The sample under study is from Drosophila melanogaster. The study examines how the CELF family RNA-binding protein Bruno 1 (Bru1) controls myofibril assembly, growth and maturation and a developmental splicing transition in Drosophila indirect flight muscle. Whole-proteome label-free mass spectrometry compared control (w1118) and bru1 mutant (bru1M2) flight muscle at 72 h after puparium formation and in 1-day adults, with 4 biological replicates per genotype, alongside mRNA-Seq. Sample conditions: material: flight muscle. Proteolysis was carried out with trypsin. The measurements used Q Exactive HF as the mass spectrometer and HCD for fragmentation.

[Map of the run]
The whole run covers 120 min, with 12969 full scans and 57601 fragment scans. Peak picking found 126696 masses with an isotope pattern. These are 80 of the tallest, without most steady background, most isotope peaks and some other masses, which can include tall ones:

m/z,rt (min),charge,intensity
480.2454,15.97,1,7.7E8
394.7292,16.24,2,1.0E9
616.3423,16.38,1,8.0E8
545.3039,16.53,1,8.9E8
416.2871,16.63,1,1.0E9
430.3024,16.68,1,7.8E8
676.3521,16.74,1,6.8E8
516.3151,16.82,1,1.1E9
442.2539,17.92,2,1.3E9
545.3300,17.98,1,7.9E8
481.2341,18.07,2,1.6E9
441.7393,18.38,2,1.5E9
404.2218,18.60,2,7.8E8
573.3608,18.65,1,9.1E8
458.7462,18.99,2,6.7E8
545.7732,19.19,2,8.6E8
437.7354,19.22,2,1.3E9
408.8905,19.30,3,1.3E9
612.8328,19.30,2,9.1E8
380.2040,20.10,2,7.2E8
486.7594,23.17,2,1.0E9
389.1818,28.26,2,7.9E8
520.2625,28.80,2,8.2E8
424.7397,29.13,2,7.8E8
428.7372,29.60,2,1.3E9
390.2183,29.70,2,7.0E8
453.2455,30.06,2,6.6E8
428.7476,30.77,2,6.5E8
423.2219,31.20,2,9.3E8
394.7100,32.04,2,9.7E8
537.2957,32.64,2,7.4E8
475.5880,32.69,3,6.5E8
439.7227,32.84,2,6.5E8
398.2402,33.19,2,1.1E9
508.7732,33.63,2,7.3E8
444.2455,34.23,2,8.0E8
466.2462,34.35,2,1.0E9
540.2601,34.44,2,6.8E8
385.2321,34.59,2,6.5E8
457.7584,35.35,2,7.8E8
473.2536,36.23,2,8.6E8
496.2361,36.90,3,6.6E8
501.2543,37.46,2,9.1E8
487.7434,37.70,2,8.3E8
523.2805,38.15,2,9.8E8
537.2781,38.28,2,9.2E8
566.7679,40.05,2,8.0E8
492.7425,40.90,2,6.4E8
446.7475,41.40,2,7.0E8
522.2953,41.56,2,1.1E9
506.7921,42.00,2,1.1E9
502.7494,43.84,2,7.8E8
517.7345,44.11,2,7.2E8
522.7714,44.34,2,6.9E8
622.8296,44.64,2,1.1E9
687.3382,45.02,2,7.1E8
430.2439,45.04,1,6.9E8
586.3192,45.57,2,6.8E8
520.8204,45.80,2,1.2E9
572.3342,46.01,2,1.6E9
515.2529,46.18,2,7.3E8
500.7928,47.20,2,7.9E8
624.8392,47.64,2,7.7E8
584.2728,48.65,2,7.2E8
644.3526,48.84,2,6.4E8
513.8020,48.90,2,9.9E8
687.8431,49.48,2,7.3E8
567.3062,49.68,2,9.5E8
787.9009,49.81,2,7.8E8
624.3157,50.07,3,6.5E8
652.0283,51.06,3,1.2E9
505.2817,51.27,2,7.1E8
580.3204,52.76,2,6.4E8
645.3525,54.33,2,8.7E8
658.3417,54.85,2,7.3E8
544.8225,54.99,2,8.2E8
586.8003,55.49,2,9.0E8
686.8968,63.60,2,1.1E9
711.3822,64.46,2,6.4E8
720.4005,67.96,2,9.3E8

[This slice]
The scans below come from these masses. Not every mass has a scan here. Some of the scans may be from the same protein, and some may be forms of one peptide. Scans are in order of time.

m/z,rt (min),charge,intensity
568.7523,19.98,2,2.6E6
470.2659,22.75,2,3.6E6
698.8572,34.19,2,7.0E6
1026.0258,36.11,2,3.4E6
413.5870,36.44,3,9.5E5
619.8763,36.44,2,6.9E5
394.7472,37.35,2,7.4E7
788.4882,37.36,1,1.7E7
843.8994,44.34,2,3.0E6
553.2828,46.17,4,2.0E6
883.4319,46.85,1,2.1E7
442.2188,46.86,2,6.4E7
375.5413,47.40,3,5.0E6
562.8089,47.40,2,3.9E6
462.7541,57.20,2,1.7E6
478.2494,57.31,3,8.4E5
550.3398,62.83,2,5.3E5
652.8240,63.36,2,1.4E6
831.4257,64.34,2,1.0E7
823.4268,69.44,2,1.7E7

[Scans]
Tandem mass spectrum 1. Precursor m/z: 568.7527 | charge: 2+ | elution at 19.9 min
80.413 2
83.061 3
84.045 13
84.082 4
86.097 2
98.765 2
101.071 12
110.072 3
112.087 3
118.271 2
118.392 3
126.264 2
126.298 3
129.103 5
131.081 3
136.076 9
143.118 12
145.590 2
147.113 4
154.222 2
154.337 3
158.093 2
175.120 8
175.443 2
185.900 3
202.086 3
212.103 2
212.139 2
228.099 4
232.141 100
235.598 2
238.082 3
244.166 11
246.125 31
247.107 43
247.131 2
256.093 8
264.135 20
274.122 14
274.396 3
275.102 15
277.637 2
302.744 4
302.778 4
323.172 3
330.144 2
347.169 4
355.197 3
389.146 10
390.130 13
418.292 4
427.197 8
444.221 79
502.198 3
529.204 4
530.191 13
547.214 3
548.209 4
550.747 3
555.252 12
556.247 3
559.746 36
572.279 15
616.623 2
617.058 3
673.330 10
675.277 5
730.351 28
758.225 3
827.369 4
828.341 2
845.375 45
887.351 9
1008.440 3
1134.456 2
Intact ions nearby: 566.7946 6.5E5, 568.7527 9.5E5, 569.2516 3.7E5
Top hit: QYDGTQPDGR
ID confidence: confident, 99%
Also possible: none
Source protein: LD12946p (MSBP, Q9VXM4)
Peak assignments: 84.045 is imm(Q-NH3), 101.071 is a1, 112.087 is imm(R-NH3), 136.076 is imm(Y), 158.093 is y1-NH3, 175.120 is y1, 232.141 is y2, 264.135 is a2, 274.122 is b2-H2O, 275.102 is b2-NH3, 277.637 is y5-H2O++, 330.144 is y3-NH3, 347.169 is y3, 389.146 is b3-H2O, 390.130 is b3-NH3, 427.197 is y4-NH3, 444.221 is y4, 547.214 is b5-H2O, 555.252 is y5-NH3, 559.746 is precursor-H2O++, 572.279 is y5, 673.330 is y6, 675.277 is b6-H2O, 730.351 is y7, 827.369 is y8-H2O, 828.341 is y8-NH3, 845.375 is y8, 887.351 is b8-H2O, 1008.440 is y9

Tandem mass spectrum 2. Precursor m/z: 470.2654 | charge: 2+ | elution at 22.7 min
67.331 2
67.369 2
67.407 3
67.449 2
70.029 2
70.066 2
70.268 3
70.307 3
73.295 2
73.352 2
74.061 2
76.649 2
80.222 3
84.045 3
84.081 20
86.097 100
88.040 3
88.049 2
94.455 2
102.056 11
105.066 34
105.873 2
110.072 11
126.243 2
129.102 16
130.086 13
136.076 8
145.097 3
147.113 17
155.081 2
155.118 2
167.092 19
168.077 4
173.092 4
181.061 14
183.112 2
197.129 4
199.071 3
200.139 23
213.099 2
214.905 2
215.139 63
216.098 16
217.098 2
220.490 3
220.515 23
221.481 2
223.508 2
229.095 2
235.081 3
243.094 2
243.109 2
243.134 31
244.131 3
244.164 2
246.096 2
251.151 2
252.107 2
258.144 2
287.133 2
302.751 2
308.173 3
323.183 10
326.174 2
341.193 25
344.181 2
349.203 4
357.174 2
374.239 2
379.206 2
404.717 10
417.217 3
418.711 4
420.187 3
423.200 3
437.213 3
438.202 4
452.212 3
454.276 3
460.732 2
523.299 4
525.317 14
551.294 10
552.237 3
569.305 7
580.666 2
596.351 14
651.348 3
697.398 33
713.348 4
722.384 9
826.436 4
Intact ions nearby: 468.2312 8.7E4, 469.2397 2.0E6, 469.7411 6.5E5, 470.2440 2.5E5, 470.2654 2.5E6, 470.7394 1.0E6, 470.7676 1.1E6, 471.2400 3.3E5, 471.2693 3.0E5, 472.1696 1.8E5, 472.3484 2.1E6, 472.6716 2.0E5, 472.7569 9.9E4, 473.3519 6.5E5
Top hit: LETAALH(+57.02)K
ID confidence: probable, 90%
Also possible: none
Source protein: Succinate dehydrogenase [ubiquinone] iron-sulfur subunit, mitochondrial (SdhB, P21914)
Peak assignments: 74.061 is imm(T), 84.045 is imm(E-H2O), 84.081 is imm(K-NH3), 86.097 is imm(L/I), 102.056 is imm(E), 110.072 is imm(H), 129.102 is y1-H2O, 130.086 is y1-NH3, 145.097 is int(TA-CO), 147.113 is y1, 155.081 is int(TA-H2O), 173.092 is int(TA), 215.139 is a2, 243.134 is b2, 244.131 is int(TAA), 308.173 is int(LH(+57.02)), 323.183 is y2-H2O, 326.174 is b3-H2O, 341.193 is y2, 344.181 is b3, 349.203 is y6++, 379.206 is int(ALH(+57.02)), 404.717 is y7-H2O++, 454.276 is y3, 525.317 is y4, 596.351 is y5, 697.398 is y6, 826.436 is y7

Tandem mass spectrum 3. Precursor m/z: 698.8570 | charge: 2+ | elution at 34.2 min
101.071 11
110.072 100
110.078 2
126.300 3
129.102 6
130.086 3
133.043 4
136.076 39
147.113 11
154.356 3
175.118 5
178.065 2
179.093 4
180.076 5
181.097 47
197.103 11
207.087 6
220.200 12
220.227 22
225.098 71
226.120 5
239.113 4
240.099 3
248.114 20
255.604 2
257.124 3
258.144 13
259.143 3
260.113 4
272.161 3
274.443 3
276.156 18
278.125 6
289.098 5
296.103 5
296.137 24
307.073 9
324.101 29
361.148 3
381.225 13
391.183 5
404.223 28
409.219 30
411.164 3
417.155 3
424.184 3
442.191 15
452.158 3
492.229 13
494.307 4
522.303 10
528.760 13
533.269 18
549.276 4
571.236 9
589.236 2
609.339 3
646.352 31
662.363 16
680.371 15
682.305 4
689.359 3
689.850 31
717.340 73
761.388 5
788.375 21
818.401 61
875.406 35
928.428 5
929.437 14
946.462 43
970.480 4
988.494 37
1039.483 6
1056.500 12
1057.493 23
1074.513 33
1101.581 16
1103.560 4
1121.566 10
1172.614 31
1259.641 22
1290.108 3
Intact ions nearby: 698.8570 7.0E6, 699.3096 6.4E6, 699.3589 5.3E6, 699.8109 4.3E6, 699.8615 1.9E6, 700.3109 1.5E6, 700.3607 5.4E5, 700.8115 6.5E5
Top hit: HSAILSAPQTDEK
ID confidence: confident, 99%
Also possible: none
Source protein: Syntaxin-1A (Syx1A, Q24547)
Peak assignments: 101.071 is imm(Q), 110.072 is imm(H), 129.102 is y1-H2O, 130.086 is y1-NH3, 147.113 is y1, 197.103 is a2, 207.087 is b2-H2O, 225.098 is b2, 226.120 is int(PQ), 258.144 is y2-H2O, 272.161 is int(SAI), 276.156 is y2, 278.125 is b3-H2O, 296.137 is b3, 381.225 is a4, 391.183 is y3, 409.219 is b4, 442.191 is int(PQTD), 492.229 is y4, 494.307 is a5, 522.303 is b5, 571.236 is int(PQTDE), 609.339 is b6, 662.363 is b7-H2O, 680.371 is b7, 689.850 is precursor-H2O++, 717.340 is y6, 788.375 is y7, 875.406 is y8, 970.480 is y9-H2O, 988.494 is y9, 1101.581 is y10, 1103.560 is b11-H2O, 1121.566 is b11, 1172.614 is y11, 1259.641 is y12
Probably co-isolated: YC(+57.02)QQGDIEGATR/2 at m/z 699.31, with 175.118 is y1, 324.101 is b2, 404.223 is y4, 452.158 is b3, 533.269 is y5, 646.352 is y6, 818.401 is y8, 946.462 is y9, 1074.513 is y10

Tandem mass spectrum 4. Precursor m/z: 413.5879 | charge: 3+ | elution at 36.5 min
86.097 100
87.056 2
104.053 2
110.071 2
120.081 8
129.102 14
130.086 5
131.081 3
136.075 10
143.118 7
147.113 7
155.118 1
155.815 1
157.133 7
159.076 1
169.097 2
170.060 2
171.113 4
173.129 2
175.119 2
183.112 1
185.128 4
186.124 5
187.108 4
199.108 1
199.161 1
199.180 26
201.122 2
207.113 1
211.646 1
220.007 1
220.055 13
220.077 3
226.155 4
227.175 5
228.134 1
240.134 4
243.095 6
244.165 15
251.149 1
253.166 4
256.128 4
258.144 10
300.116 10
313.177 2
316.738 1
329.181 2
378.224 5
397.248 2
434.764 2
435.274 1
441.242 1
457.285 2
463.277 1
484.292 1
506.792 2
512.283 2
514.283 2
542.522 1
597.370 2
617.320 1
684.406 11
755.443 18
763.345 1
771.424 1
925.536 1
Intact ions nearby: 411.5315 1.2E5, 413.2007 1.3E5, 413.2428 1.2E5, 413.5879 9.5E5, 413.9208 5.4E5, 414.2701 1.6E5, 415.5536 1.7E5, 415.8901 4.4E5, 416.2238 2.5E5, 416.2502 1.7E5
Top hit: LLSGLASK(+57.02)PAPK
ID confidence: likely, 70%
Also possible: none
Source protein: Succinate dehydrogenase [ubiquinone] iron-sulfur subunit, mitochondrial (SdhB, P21914), if the peptide is right
Peak assignments: 86.097 is imm(L/I), 129.102 is y1-H2O, 130.086 is y1-NH3, 131.081 is int(AS-CO), 143.118 is int(GL-CO), 147.113 is y1, 157.133 is int(LA-CO), 159.076 is int(AS), 169.097 is int(PA), 171.113 is int(GL), 173.129 is int(LS-CO), 183.112 is int(LS-H2O), 185.128 is int(LA), 199.180 is a2, 201.122 is int(LS), 226.155 is y2-H2O, 227.175 is b2, 240.134 is int(LSG-H2O), 244.165 is y2, 258.144 is int(LSG), 329.181 is int(SGLA), 378.224 is y7++, 434.764 is y8++, 441.242 is int(ASK(+57.02)P), 463.277 is y9++, 506.792 is y10++, 597.370 is y5, 684.406 is y6, 755.443 is y7

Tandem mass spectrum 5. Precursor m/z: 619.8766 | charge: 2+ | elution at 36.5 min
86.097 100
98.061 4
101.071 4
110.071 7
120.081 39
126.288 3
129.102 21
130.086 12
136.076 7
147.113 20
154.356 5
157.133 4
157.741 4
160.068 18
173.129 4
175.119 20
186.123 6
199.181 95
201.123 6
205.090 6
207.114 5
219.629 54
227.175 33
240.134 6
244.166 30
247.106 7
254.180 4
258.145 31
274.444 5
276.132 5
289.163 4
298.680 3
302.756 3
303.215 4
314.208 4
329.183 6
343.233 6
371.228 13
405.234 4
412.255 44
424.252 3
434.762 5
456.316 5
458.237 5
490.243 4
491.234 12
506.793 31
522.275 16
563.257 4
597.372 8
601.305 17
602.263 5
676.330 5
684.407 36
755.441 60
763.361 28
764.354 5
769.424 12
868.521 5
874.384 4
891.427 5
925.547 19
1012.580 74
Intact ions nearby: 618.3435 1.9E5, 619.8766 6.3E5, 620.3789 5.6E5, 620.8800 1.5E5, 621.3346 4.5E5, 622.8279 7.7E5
Top hit: LLSGLASK(+57.02)PAPK
ID confidence: probable, 90%
Also possible: none
Source protein: Succinate dehydrogenase [ubiquinone] iron-sulfur subunit, mitochondrial (SdhB, P21914)
Peak assignments: 86.097 is imm(L/I), 129.102 is y1-H2O, 130.086 is y1-NH3, 147.113 is y1, 173.129 is int(LS-CO), 199.181 is a2, 201.123 is int(LS), 227.175 is b2, 240.134 is int(LSG-H2O), 244.166 is y2, 258.145 is int(LSG), 314.208 is b3, 329.183 is int(SGLA), 343.233 is a4, 371.228 is b4, 412.255 is y4, 434.762 is y8++, 506.793 is y10++, 597.372 is y5, 684.407 is y6, 755.441 is y7, 868.521 is y8, 925.547 is y9, 1012.580 is y10

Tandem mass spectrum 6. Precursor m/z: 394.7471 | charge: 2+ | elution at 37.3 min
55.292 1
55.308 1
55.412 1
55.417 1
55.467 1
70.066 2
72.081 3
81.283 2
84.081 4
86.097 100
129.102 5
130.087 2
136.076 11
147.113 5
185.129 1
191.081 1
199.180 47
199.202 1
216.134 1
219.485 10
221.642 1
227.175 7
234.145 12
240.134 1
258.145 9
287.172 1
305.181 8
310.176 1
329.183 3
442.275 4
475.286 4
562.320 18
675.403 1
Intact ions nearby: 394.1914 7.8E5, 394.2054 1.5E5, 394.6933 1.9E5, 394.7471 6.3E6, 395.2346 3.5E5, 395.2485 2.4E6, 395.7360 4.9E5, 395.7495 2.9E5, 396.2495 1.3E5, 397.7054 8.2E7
Against scan 5, the neutral mass is about 450.26 Da lighter. The peaks in common include that scan's b2 and y1. Shifted by that mass: that scan's y6 to 234.145 (y2 here), y7 to 305.181 (y3 here), y9 to 475.286 (y5 here), y10 to 562.320 (y6 here).
Top hit: LLSGLASK
ID confidence: confident, 99%
Also possible: none
Source protein: Succinate dehydrogenase [ubiquinone] iron-sulfur subunit, mitochondrial (SdhB, P21914)
Peak assignments: 84.081 is imm(K-NH3), 86.097 is imm(L/I), 129.102 is y1-H2O, 130.087 is y1-NH3, 147.113 is y1, 185.129 is int(LA), 199.180 is a2, 216.134 is y2-H2O, 227.175 is b2, 234.145 is y2, 240.134 is int(LSG-H2O), 258.145 is int(LSG), 287.172 is y3-H2O, 305.181 is y3, 329.183 is int(SGLA), 475.286 is y5, 562.320 is y6, 675.403 is y7

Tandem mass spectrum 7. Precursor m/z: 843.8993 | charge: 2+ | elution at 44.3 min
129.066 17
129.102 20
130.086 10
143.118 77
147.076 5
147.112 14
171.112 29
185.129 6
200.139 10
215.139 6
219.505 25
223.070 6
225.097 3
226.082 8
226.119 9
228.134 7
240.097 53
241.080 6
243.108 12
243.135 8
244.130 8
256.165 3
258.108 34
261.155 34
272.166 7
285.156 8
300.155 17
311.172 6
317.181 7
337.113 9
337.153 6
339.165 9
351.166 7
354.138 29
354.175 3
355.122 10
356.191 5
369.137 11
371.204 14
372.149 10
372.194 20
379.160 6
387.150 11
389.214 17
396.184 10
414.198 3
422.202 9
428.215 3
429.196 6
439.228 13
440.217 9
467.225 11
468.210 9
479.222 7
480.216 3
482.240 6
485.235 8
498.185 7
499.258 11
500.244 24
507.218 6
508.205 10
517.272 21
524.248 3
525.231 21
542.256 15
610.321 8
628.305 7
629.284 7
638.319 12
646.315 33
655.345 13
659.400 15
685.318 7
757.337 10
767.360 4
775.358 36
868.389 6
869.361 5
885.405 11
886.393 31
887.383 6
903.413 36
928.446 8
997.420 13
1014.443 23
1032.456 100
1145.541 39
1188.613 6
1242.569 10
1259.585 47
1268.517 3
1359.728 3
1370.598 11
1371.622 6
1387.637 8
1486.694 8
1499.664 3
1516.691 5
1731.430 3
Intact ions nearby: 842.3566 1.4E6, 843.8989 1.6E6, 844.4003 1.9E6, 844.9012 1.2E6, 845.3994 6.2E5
Top hit: GIEQNIEQEEQQNK
ID confidence: confident, 99%
Also possible: none
Source protein: Syntaxin-1A (Syx1A, Q24547)
Peak assignments: 129.102 is y1-H2O, 130.086 is y1-NH3, 143.118 is a2, 147.112 is y1, 171.112 is b2, 200.139 is int(NI-CO), 215.139 is int(IE-CO), 228.134 is int(NI), 240.097 is int(EQ-H2O), 243.108 is int(QN), 243.135 is int(IE), 244.130 is y2-NH3, 258.108 is int(EQ), 261.155 is y2, 300.155 is b3, 354.138 is int(EQN-H2O), 356.191 is int(QNI), 369.137 is int(EQE-H2O), 371.204 is y3-H2O, 372.149 is int(EQN), 387.150 is int(EQE), 389.214 is y3, 428.215 is b4, 485.235 is int(IEQN), 499.258 is y4-H2O, 500.244 is y4-NH3, 517.272 is y4, 524.248 is b5-H2O, 525.231 is b5-NH3, 542.256 is b5, 628.305 is y5-H2O, 629.284 is y5-NH3, 638.319 is b6-NH3, 646.315 is y5, 655.345 is b6, 685.318 is y11-H2O++, 767.360 is b7-NH3, 775.358 is y6, 885.405 is y7-H2O, 886.393 is y7-NH3, 903.413 is y7, 1014.443 is y8-H2O, 1032.456 is y8, 1145.541 is y9, 1242.569 is y10-NH3, 1259.585 is y10, 1387.637 is y11, 1499.664 is y12-NH3, 1516.691 is y12

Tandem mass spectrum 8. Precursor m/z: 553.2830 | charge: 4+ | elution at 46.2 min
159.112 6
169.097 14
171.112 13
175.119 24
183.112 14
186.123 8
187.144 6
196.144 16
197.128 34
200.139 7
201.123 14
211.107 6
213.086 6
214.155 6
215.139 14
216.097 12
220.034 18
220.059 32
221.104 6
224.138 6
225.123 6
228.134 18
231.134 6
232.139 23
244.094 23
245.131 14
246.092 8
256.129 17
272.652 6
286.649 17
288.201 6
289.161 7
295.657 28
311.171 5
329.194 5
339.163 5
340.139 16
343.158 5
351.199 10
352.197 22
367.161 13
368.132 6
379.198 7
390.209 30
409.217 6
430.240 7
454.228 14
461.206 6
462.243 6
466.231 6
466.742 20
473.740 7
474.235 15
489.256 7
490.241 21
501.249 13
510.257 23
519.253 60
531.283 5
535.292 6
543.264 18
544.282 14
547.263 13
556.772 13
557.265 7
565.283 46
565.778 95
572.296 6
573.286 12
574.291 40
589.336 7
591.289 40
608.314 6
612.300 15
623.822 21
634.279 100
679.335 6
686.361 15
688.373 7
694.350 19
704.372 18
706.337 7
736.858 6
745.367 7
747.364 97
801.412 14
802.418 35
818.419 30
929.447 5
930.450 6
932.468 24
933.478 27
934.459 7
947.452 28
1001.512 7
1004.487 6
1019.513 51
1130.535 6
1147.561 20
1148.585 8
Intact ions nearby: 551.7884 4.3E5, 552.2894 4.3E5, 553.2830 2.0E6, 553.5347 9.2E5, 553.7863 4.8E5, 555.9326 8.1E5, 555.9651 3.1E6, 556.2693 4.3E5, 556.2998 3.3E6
Top hit: MLFPMALVWMSISLAETNR
ID confidence: possible, 60%
Also possible: none
Source protein: a variant or close relative of NADH-ubiquinone oxidoreductase chain 1 (mt:ND1, P18929), if the peptide is right
Peak assignments: 175.119 is y1, 245.131 is b2, 289.161 is y2, 352.197 is y6++, 390.209 is y3, 489.256 is b4, 501.249 is y4-H2O, 519.253 is y4

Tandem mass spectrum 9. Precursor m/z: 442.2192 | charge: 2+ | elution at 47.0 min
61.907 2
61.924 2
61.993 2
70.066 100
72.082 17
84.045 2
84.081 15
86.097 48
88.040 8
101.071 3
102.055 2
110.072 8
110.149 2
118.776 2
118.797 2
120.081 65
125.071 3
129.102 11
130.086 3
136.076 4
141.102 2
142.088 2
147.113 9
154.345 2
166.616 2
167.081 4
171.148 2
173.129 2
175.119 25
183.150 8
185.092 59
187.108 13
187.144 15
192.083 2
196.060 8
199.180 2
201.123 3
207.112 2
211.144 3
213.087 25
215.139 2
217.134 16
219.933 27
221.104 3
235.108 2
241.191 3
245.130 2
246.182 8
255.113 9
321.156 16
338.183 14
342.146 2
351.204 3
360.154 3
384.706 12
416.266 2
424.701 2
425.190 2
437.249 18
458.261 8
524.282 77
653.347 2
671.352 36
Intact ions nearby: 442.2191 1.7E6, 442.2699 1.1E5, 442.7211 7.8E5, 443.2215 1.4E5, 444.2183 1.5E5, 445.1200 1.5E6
Top hit: DPFSVYR
ID confidence: confident, 99%
Also possible: none
Source protein: Succinate dehydrogenase [ubiquinone] iron-sulfur subunit, mitochondrial (SdhB, P21914)
Peak assignments: 70.066 is imm(P), 72.082 is imm(V), 88.040 is a1, 120.081 is imm(F), 136.076 is imm(Y), 175.119 is y1, 185.092 is a2, 187.108 is int(SV), 207.112 is int(FS-CO), 213.087 is b2, 217.134 is int(PF-CO), 235.108 is int(FS), 245.130 is int(PF), 321.156 is y2-NH3, 338.183 is y2, 342.146 is b3-H2O, 360.154 is b3, 384.706 is y6++, 437.249 is y3, 524.282 is y4, 653.347 is y5-H2O, 671.352 is y5

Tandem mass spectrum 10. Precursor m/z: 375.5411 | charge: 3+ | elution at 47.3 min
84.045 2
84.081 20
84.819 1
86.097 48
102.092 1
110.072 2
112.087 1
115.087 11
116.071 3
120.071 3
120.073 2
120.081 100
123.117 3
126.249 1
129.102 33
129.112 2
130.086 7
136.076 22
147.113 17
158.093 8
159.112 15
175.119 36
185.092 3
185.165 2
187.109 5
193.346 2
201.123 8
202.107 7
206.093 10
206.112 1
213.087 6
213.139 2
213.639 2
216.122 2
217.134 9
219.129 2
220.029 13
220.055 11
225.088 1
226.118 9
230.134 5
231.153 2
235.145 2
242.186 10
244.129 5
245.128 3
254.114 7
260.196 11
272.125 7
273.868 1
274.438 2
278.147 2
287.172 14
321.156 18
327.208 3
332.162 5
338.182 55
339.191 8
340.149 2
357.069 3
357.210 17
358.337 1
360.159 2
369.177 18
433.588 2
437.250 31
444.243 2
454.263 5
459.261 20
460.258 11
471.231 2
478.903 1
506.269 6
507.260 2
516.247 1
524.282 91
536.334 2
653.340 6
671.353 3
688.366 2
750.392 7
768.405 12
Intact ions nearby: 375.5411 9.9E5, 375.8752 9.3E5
Compared with scan 9, this peptide measures about 241.18 Da heavier. Recurring here: that scan's y1, y2, y3, y4 and y5. Shifted by that mass: that scan's b2 to 454.263 (b4 here).
Top hit: LKDPFSVYR
ID confidence: confident, 99%
Also possible: none
Source protein: Succinate dehydrogenase [ubiquinone] iron-sulfur subunit, mitochondrial (SdhB, P21914)
Peak assignments: 84.081 is imm(K-NH3), 86.097 is imm(L/I), 112.087 is imm(R-NH3), 120.081 is imm(F), 129.112 is imm(R), 136.076 is imm(Y), 158.093 is y1-NH3, 159.112 is int(SV-CO), 175.119 is y1, 185.092 is int(DP-CO), 187.109 is int(SV), 213.087 is int(DP), 217.134 is int(PF-CO), 219.129 is y3++, 242.186 is b2, 244.129 is int(KD), 245.128 is int(PF), 321.156 is y2-NH3, 332.162 is int(PFS), 338.182 is y2, 357.210 is b3, 437.250 is y3, 454.263 is b4, 506.269 is y8++, 507.260 is y4-NH3, 524.282 is y4, 653.340 is y5-H2O, 671.353 is y5, 688.366 is b6, 750.392 is y6-H2O, 768.405 is y6

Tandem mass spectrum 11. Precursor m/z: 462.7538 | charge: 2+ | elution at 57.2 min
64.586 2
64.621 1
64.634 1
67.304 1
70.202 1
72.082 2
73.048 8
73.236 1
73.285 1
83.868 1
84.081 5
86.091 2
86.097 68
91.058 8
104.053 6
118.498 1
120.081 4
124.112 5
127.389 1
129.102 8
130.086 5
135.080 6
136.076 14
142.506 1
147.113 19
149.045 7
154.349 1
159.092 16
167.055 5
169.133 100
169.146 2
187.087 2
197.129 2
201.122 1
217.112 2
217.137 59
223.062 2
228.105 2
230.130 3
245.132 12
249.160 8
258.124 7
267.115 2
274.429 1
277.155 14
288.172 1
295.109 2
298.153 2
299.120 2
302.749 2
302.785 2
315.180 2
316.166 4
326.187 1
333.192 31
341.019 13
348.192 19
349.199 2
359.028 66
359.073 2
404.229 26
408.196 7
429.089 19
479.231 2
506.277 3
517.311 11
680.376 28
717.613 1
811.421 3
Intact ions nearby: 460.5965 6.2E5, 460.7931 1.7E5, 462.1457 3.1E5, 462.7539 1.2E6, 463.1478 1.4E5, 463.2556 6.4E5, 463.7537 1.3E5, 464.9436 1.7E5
Top hit: LMYLAWK
ID confidence: confident, 99%
Also possible: none
Source protein: NADH-ubiquinone oxidoreductase chain 1 (mt:ND1, P18929)
Peak assignments: 84.081 is imm(K-NH3), 86.097 is imm(L/I), 104.053 is imm(M), 129.102 is y1-H2O, 130.086 is y1-NH3, 136.076 is imm(Y), 147.113 is y1, 159.092 is imm(W), 217.137 is a2, 230.130 is int(AW-CO), 245.132 is b2, 249.160 is int(YL-CO), 258.124 is int(AW), 267.115 is int(MY-CO), 277.155 is int(YL), 295.109 is int(MY), 315.180 is y2-H2O, 316.166 is y2-NH3, 333.192 is y2, 348.192 is int(YLA), 404.229 is y3, 408.196 is b3, 479.231 is int(MYLA), 517.311 is y4, 680.376 is y5, 811.421 is y6

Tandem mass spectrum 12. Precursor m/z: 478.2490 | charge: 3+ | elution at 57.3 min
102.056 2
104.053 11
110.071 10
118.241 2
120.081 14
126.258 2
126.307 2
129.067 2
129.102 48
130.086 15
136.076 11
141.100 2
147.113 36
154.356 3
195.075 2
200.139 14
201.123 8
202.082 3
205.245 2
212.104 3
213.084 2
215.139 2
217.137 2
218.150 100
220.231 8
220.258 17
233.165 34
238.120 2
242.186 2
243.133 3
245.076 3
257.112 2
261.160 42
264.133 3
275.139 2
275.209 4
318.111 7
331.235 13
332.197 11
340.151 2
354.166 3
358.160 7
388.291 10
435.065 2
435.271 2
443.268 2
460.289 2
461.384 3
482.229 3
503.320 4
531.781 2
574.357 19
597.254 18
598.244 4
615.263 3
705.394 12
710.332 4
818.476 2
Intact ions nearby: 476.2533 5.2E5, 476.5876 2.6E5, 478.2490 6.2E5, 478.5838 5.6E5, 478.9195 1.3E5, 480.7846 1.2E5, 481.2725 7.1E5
Top hit: QELEDLMADIKK
ID confidence: confident, 99%
Also possible: none
Source protein: Syntaxin-1A (Syx1A, Q24547)
Peak assignments: 102.056 is imm(E), 104.053 is imm(M), 129.102 is y1-H2O, 130.086 is y1-NH3, 147.113 is y1, 275.209 is y2, 318.111 is int(MAD), 340.151 is int(LED-H2O), 354.166 is b3-NH3, 358.160 is int(LED), 388.291 is y3, 482.229 is b4-H2O, 503.320 is y4, 531.781 is y9++, 574.357 is y5, 597.254 is b5-H2O, 615.263 is b5, 705.394 is y6, 710.332 is b6-H2O, 818.476 is y7

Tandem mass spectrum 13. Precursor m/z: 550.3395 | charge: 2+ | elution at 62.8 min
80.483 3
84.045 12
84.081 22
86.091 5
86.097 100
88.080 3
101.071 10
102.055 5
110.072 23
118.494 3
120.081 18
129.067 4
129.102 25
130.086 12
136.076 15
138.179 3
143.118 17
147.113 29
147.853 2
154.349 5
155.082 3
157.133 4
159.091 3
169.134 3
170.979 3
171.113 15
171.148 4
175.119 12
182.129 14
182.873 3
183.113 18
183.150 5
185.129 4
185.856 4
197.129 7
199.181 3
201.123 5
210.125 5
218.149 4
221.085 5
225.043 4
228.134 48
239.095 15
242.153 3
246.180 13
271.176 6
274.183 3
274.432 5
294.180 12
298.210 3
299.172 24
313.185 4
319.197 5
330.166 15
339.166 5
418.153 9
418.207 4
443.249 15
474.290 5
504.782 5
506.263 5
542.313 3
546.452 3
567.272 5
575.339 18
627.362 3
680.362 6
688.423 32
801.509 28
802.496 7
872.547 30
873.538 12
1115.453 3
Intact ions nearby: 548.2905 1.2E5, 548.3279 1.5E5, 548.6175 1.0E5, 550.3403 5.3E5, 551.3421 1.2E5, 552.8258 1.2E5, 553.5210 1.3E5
Top hit: GAVAILTDIVK
ID confidence: confident, 99%
Also possible: none
Source protein: E3 ubiquitin-protein ligase Ufd4 (Ufd4, Q9VL06)
Peak assignments: 84.081 is imm(K-NH3), 86.097 is imm(L/I), 101.071 is a2, 129.067 is b2, 129.102 is y1-H2O, 130.086 is y1-NH3, 143.118 is int(AV-CO), 147.113 is y1, 157.133 is int(AI-CO), 171.113 is int(AV), 185.129 is int(AI), 210.125 is b3-H2O, 228.134 is b3, 246.180 is y2, 271.176 is a4, 298.210 is int(AIL), 299.172 is b4, 330.166 is int(LTD), 443.249 is int(ILTD), 474.290 is y4, 575.339 is y5, 688.423 is y6, 801.509 is y7, 872.547 is y8

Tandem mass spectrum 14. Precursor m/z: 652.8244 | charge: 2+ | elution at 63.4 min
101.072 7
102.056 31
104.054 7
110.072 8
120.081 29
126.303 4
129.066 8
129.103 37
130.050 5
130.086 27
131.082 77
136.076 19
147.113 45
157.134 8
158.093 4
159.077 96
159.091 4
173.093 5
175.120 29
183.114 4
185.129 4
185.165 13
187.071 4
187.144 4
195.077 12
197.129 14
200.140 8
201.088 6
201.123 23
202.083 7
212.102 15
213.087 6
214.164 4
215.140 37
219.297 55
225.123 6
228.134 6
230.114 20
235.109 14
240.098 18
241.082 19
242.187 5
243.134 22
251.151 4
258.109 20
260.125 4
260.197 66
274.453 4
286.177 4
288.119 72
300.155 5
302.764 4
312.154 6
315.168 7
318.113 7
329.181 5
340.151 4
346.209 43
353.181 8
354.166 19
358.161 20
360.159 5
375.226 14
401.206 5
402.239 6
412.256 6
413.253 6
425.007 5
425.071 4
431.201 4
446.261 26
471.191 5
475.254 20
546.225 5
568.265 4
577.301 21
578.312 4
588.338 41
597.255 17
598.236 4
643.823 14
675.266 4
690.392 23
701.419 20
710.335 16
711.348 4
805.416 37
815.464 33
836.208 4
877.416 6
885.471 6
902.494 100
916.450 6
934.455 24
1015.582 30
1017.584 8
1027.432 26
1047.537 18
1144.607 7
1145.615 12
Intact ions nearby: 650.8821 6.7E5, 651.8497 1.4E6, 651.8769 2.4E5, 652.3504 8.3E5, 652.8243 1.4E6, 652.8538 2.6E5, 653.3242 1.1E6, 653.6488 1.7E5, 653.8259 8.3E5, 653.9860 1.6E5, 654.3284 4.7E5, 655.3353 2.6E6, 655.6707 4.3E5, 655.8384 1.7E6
Relative to scan 12, the neutral mass is about 128.09 Da lighter. Recurring here: that scan's y1. Shifted by that mass: scan 12's y3 to 260.197 (y2 here), y4 to 375.226 (y3 here), y5 to 446.261 (y4 here), y6 to 577.301 (y5 here), y7 to 690.392 (y6 here).
Top hit: QELEDLMADIK
ID confidence: confident, 99%
Also possible: none
Source protein: Syntaxin-1A (Syx1A, Q24547)
Peak assignments: 101.072 is a1, 102.056 is imm(E), 104.054 is imm(M), 129.103 is y1-H2O, 130.086 is y1-NH3, 147.113 is y1, 230.114 is a2, 240.098 is b2-H2O, 241.082 is b2-NH3, 242.187 is y2-H2O, 258.109 is b2, 260.197 is y2, 300.155 is int(ADI), 318.113 is int(MAD), 340.151 is int(LED-H2O), 353.181 is b3-H2O, 354.166 is b3-NH3, 358.161 is int(LED), 360.159 is int(DLM), 375.226 is y3, 446.261 is y4, 577.301 is y5, 597.255 is b5-H2O, 598.236 is b5-NH3, 643.823 is precursor-H2O++, 690.392 is y6, 710.335 is b6-H2O, 805.416 is y7, 916.450 is y8-H2O, 934.455 is y8, 1027.432 is b9-H2O, 1047.537 is y9

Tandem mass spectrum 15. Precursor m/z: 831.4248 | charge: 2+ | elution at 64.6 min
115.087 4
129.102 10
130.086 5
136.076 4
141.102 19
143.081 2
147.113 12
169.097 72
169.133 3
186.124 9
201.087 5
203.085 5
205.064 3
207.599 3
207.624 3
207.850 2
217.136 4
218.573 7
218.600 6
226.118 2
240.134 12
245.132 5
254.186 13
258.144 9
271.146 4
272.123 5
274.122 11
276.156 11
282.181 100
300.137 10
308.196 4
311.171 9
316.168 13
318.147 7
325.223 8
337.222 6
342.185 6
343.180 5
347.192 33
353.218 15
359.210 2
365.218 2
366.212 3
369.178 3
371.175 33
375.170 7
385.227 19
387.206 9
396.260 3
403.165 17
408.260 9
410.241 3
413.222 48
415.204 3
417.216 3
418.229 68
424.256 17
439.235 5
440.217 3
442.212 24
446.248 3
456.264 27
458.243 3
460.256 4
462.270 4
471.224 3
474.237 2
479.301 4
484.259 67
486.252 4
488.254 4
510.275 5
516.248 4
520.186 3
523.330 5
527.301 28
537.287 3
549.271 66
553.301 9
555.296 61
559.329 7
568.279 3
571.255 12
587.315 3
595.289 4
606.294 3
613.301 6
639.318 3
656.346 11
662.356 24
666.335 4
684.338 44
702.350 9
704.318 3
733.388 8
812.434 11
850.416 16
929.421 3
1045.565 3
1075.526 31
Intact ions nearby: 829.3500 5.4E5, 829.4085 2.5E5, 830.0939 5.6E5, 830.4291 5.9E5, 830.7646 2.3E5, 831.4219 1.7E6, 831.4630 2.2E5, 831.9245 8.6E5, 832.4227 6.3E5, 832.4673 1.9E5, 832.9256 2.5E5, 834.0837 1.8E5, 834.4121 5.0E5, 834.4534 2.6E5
Top hit: VGLM(+15.99)GIPQPFC(+57.02)DAIK
ID confidence: probable, 90%
Also possible: none
Source protein: NADH-ubiquinone oxidoreductase chain 1 (mt:ND1, P18929)
Peak assignments: 129.102 is a2, 130.086 is y1-NH3, 147.113 is y1, 353.218 is b4-CH4SO, 410.241 is b5-CH4SO, 417.216 is b4, 474.237 is b5, 559.329 is a6, 587.315 is b6, 606.294 is y5, 812.434 is b8, 850.416 is y7, 1075.526 is y9

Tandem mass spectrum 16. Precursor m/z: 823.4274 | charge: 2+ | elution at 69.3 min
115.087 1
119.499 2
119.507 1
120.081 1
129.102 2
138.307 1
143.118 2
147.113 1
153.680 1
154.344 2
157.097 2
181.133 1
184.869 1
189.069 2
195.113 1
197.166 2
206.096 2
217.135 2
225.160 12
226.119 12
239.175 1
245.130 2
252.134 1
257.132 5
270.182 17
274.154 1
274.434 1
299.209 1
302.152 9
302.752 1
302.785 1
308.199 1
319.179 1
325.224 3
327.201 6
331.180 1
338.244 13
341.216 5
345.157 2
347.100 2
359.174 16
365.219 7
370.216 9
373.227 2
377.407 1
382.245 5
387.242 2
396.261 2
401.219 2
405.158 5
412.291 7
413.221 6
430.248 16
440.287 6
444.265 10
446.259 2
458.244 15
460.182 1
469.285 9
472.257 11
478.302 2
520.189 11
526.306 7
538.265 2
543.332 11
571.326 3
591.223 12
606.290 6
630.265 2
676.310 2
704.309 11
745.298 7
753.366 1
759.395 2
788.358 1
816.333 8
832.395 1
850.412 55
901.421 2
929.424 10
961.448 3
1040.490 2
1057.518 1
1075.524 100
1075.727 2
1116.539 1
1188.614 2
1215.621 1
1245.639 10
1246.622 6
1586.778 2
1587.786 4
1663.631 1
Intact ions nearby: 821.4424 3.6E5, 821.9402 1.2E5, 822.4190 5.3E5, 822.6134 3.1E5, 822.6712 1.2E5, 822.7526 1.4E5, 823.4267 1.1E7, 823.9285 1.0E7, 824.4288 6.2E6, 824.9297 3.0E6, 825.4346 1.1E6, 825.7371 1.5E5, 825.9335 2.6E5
Against scan 15, the neutral mass is about 15.99 Da lighter. The peaks in common include that scan's y1, y5, y7 and y9. Shifted by that mass: scan 15's b4 to 401.219, b5 to 458.244, b6 to 571.326.
Top hit: VGLMGIPQPFC(+57.02)DAIK
ID confidence: confident, 99%
Also possible: none
Source protein: NADH-ubiquinone oxidoreductase chain 1 (mt:ND1, P18929)
Peak assignments: 120.081 is imm(F), 129.102 is a2, 147.113 is y1, 157.097 is b2, 189.069 is int(MG), 217.135 is int(LM-CO), 226.119 is int(PQ), 245.130 is int(LM), 270.182 is b3, 302.152 is int(GLM), 347.100 is int(C(+57.02)DA), 359.174 is int(GLMG), 373.227 is a4, 401.219 is b4, 405.158 is int(PFC(+57.02)), 430.248 is a5, 446.259 is y4, 458.244 is b5, 460.182 is int(C(+57.02)DAI), 520.189 is int(PFC(+57.02)D), 538.265 is y9++, 543.332 is a6, 571.326 is b6, 591.223 is int(PFC(+57.02)DA), 606.290 is y5, 704.309 is int(PFC(+57.02)DAI), 745.298 is int(PQPFC(+57.02)D), 753.366 is y6, 832.395 is y7-H2O, 850.412 is y7, 961.448 is y8-NH3, 1057.518 is y9-H2O, 1075.524 is y9, 1188.614 is y10, 1245.639 is y11

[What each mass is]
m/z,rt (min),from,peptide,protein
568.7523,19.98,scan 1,QYDGTQPDGR,MSBP
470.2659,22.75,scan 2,LETAALH(+57.02)K,SdhB
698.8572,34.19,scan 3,HSAILSAPQTDEK,Syx1A
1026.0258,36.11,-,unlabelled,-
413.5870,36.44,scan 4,LLSGLASK(+57.02)PAPK (uncertain),"SdhB, if the peptide is right"
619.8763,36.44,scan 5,LLSGLASK(+57.02)PAPK,SdhB
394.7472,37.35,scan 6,LLSGLASK,SdhB
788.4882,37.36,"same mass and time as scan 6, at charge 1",LLSGLASK,SdhB
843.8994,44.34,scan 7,GIEQNIEQEEQQNK,Syx1A
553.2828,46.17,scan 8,MLFPMALVWMSISLAETNR (uncertain),"a variant or close relative of mt:ND1, if the peptide is right"
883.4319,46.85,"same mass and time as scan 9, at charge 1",DPFSVYR,SdhB
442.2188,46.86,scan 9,DPFSVYR,SdhB
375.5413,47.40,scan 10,LKDPFSVYR,SdhB
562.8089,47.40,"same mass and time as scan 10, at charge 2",LKDPFSVYR,SdhB
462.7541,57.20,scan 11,LMYLAWK,mt:ND1
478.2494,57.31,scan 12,QELEDLMADIKK,Syx1A
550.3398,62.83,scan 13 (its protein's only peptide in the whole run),GAVAILTDIVK,Ufd4 (rests on one peptide)
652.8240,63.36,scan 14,QELEDLMADIK,Syx1A
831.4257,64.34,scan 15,VGLM(+15.99)GIPQPFC(+57.02)DAIK,mt:ND1
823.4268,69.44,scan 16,VGLMGIPQPFC(+57.02)DAIK,mt:ND1

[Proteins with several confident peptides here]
- Scans 2, 5, 6, 9 and 10: 5 peptides of Succinate dehydrogenase [ubiquinone] iron-sulfur subunit, mitochondrial (SdhB, P21914). These scans cover residues 243-251 and 278-297 of its 297 residues. Scan 4 may belong here too.
- Scans 3, 7, 12 and 14: 4 peptides of Syntaxin-1A (Syx1A, Q24547). These scans cover residues 61-73, 76-87 and 98-111 of its 291 residues.
- Scans 11, 15 and 16: 2 peptides of NADH-ubiquinone oxidoreductase chain 1 (mt:ND1, P18929). These scans cover residues 44-58 and 282-288 of its 312 residues. Scan 8 may belong here too.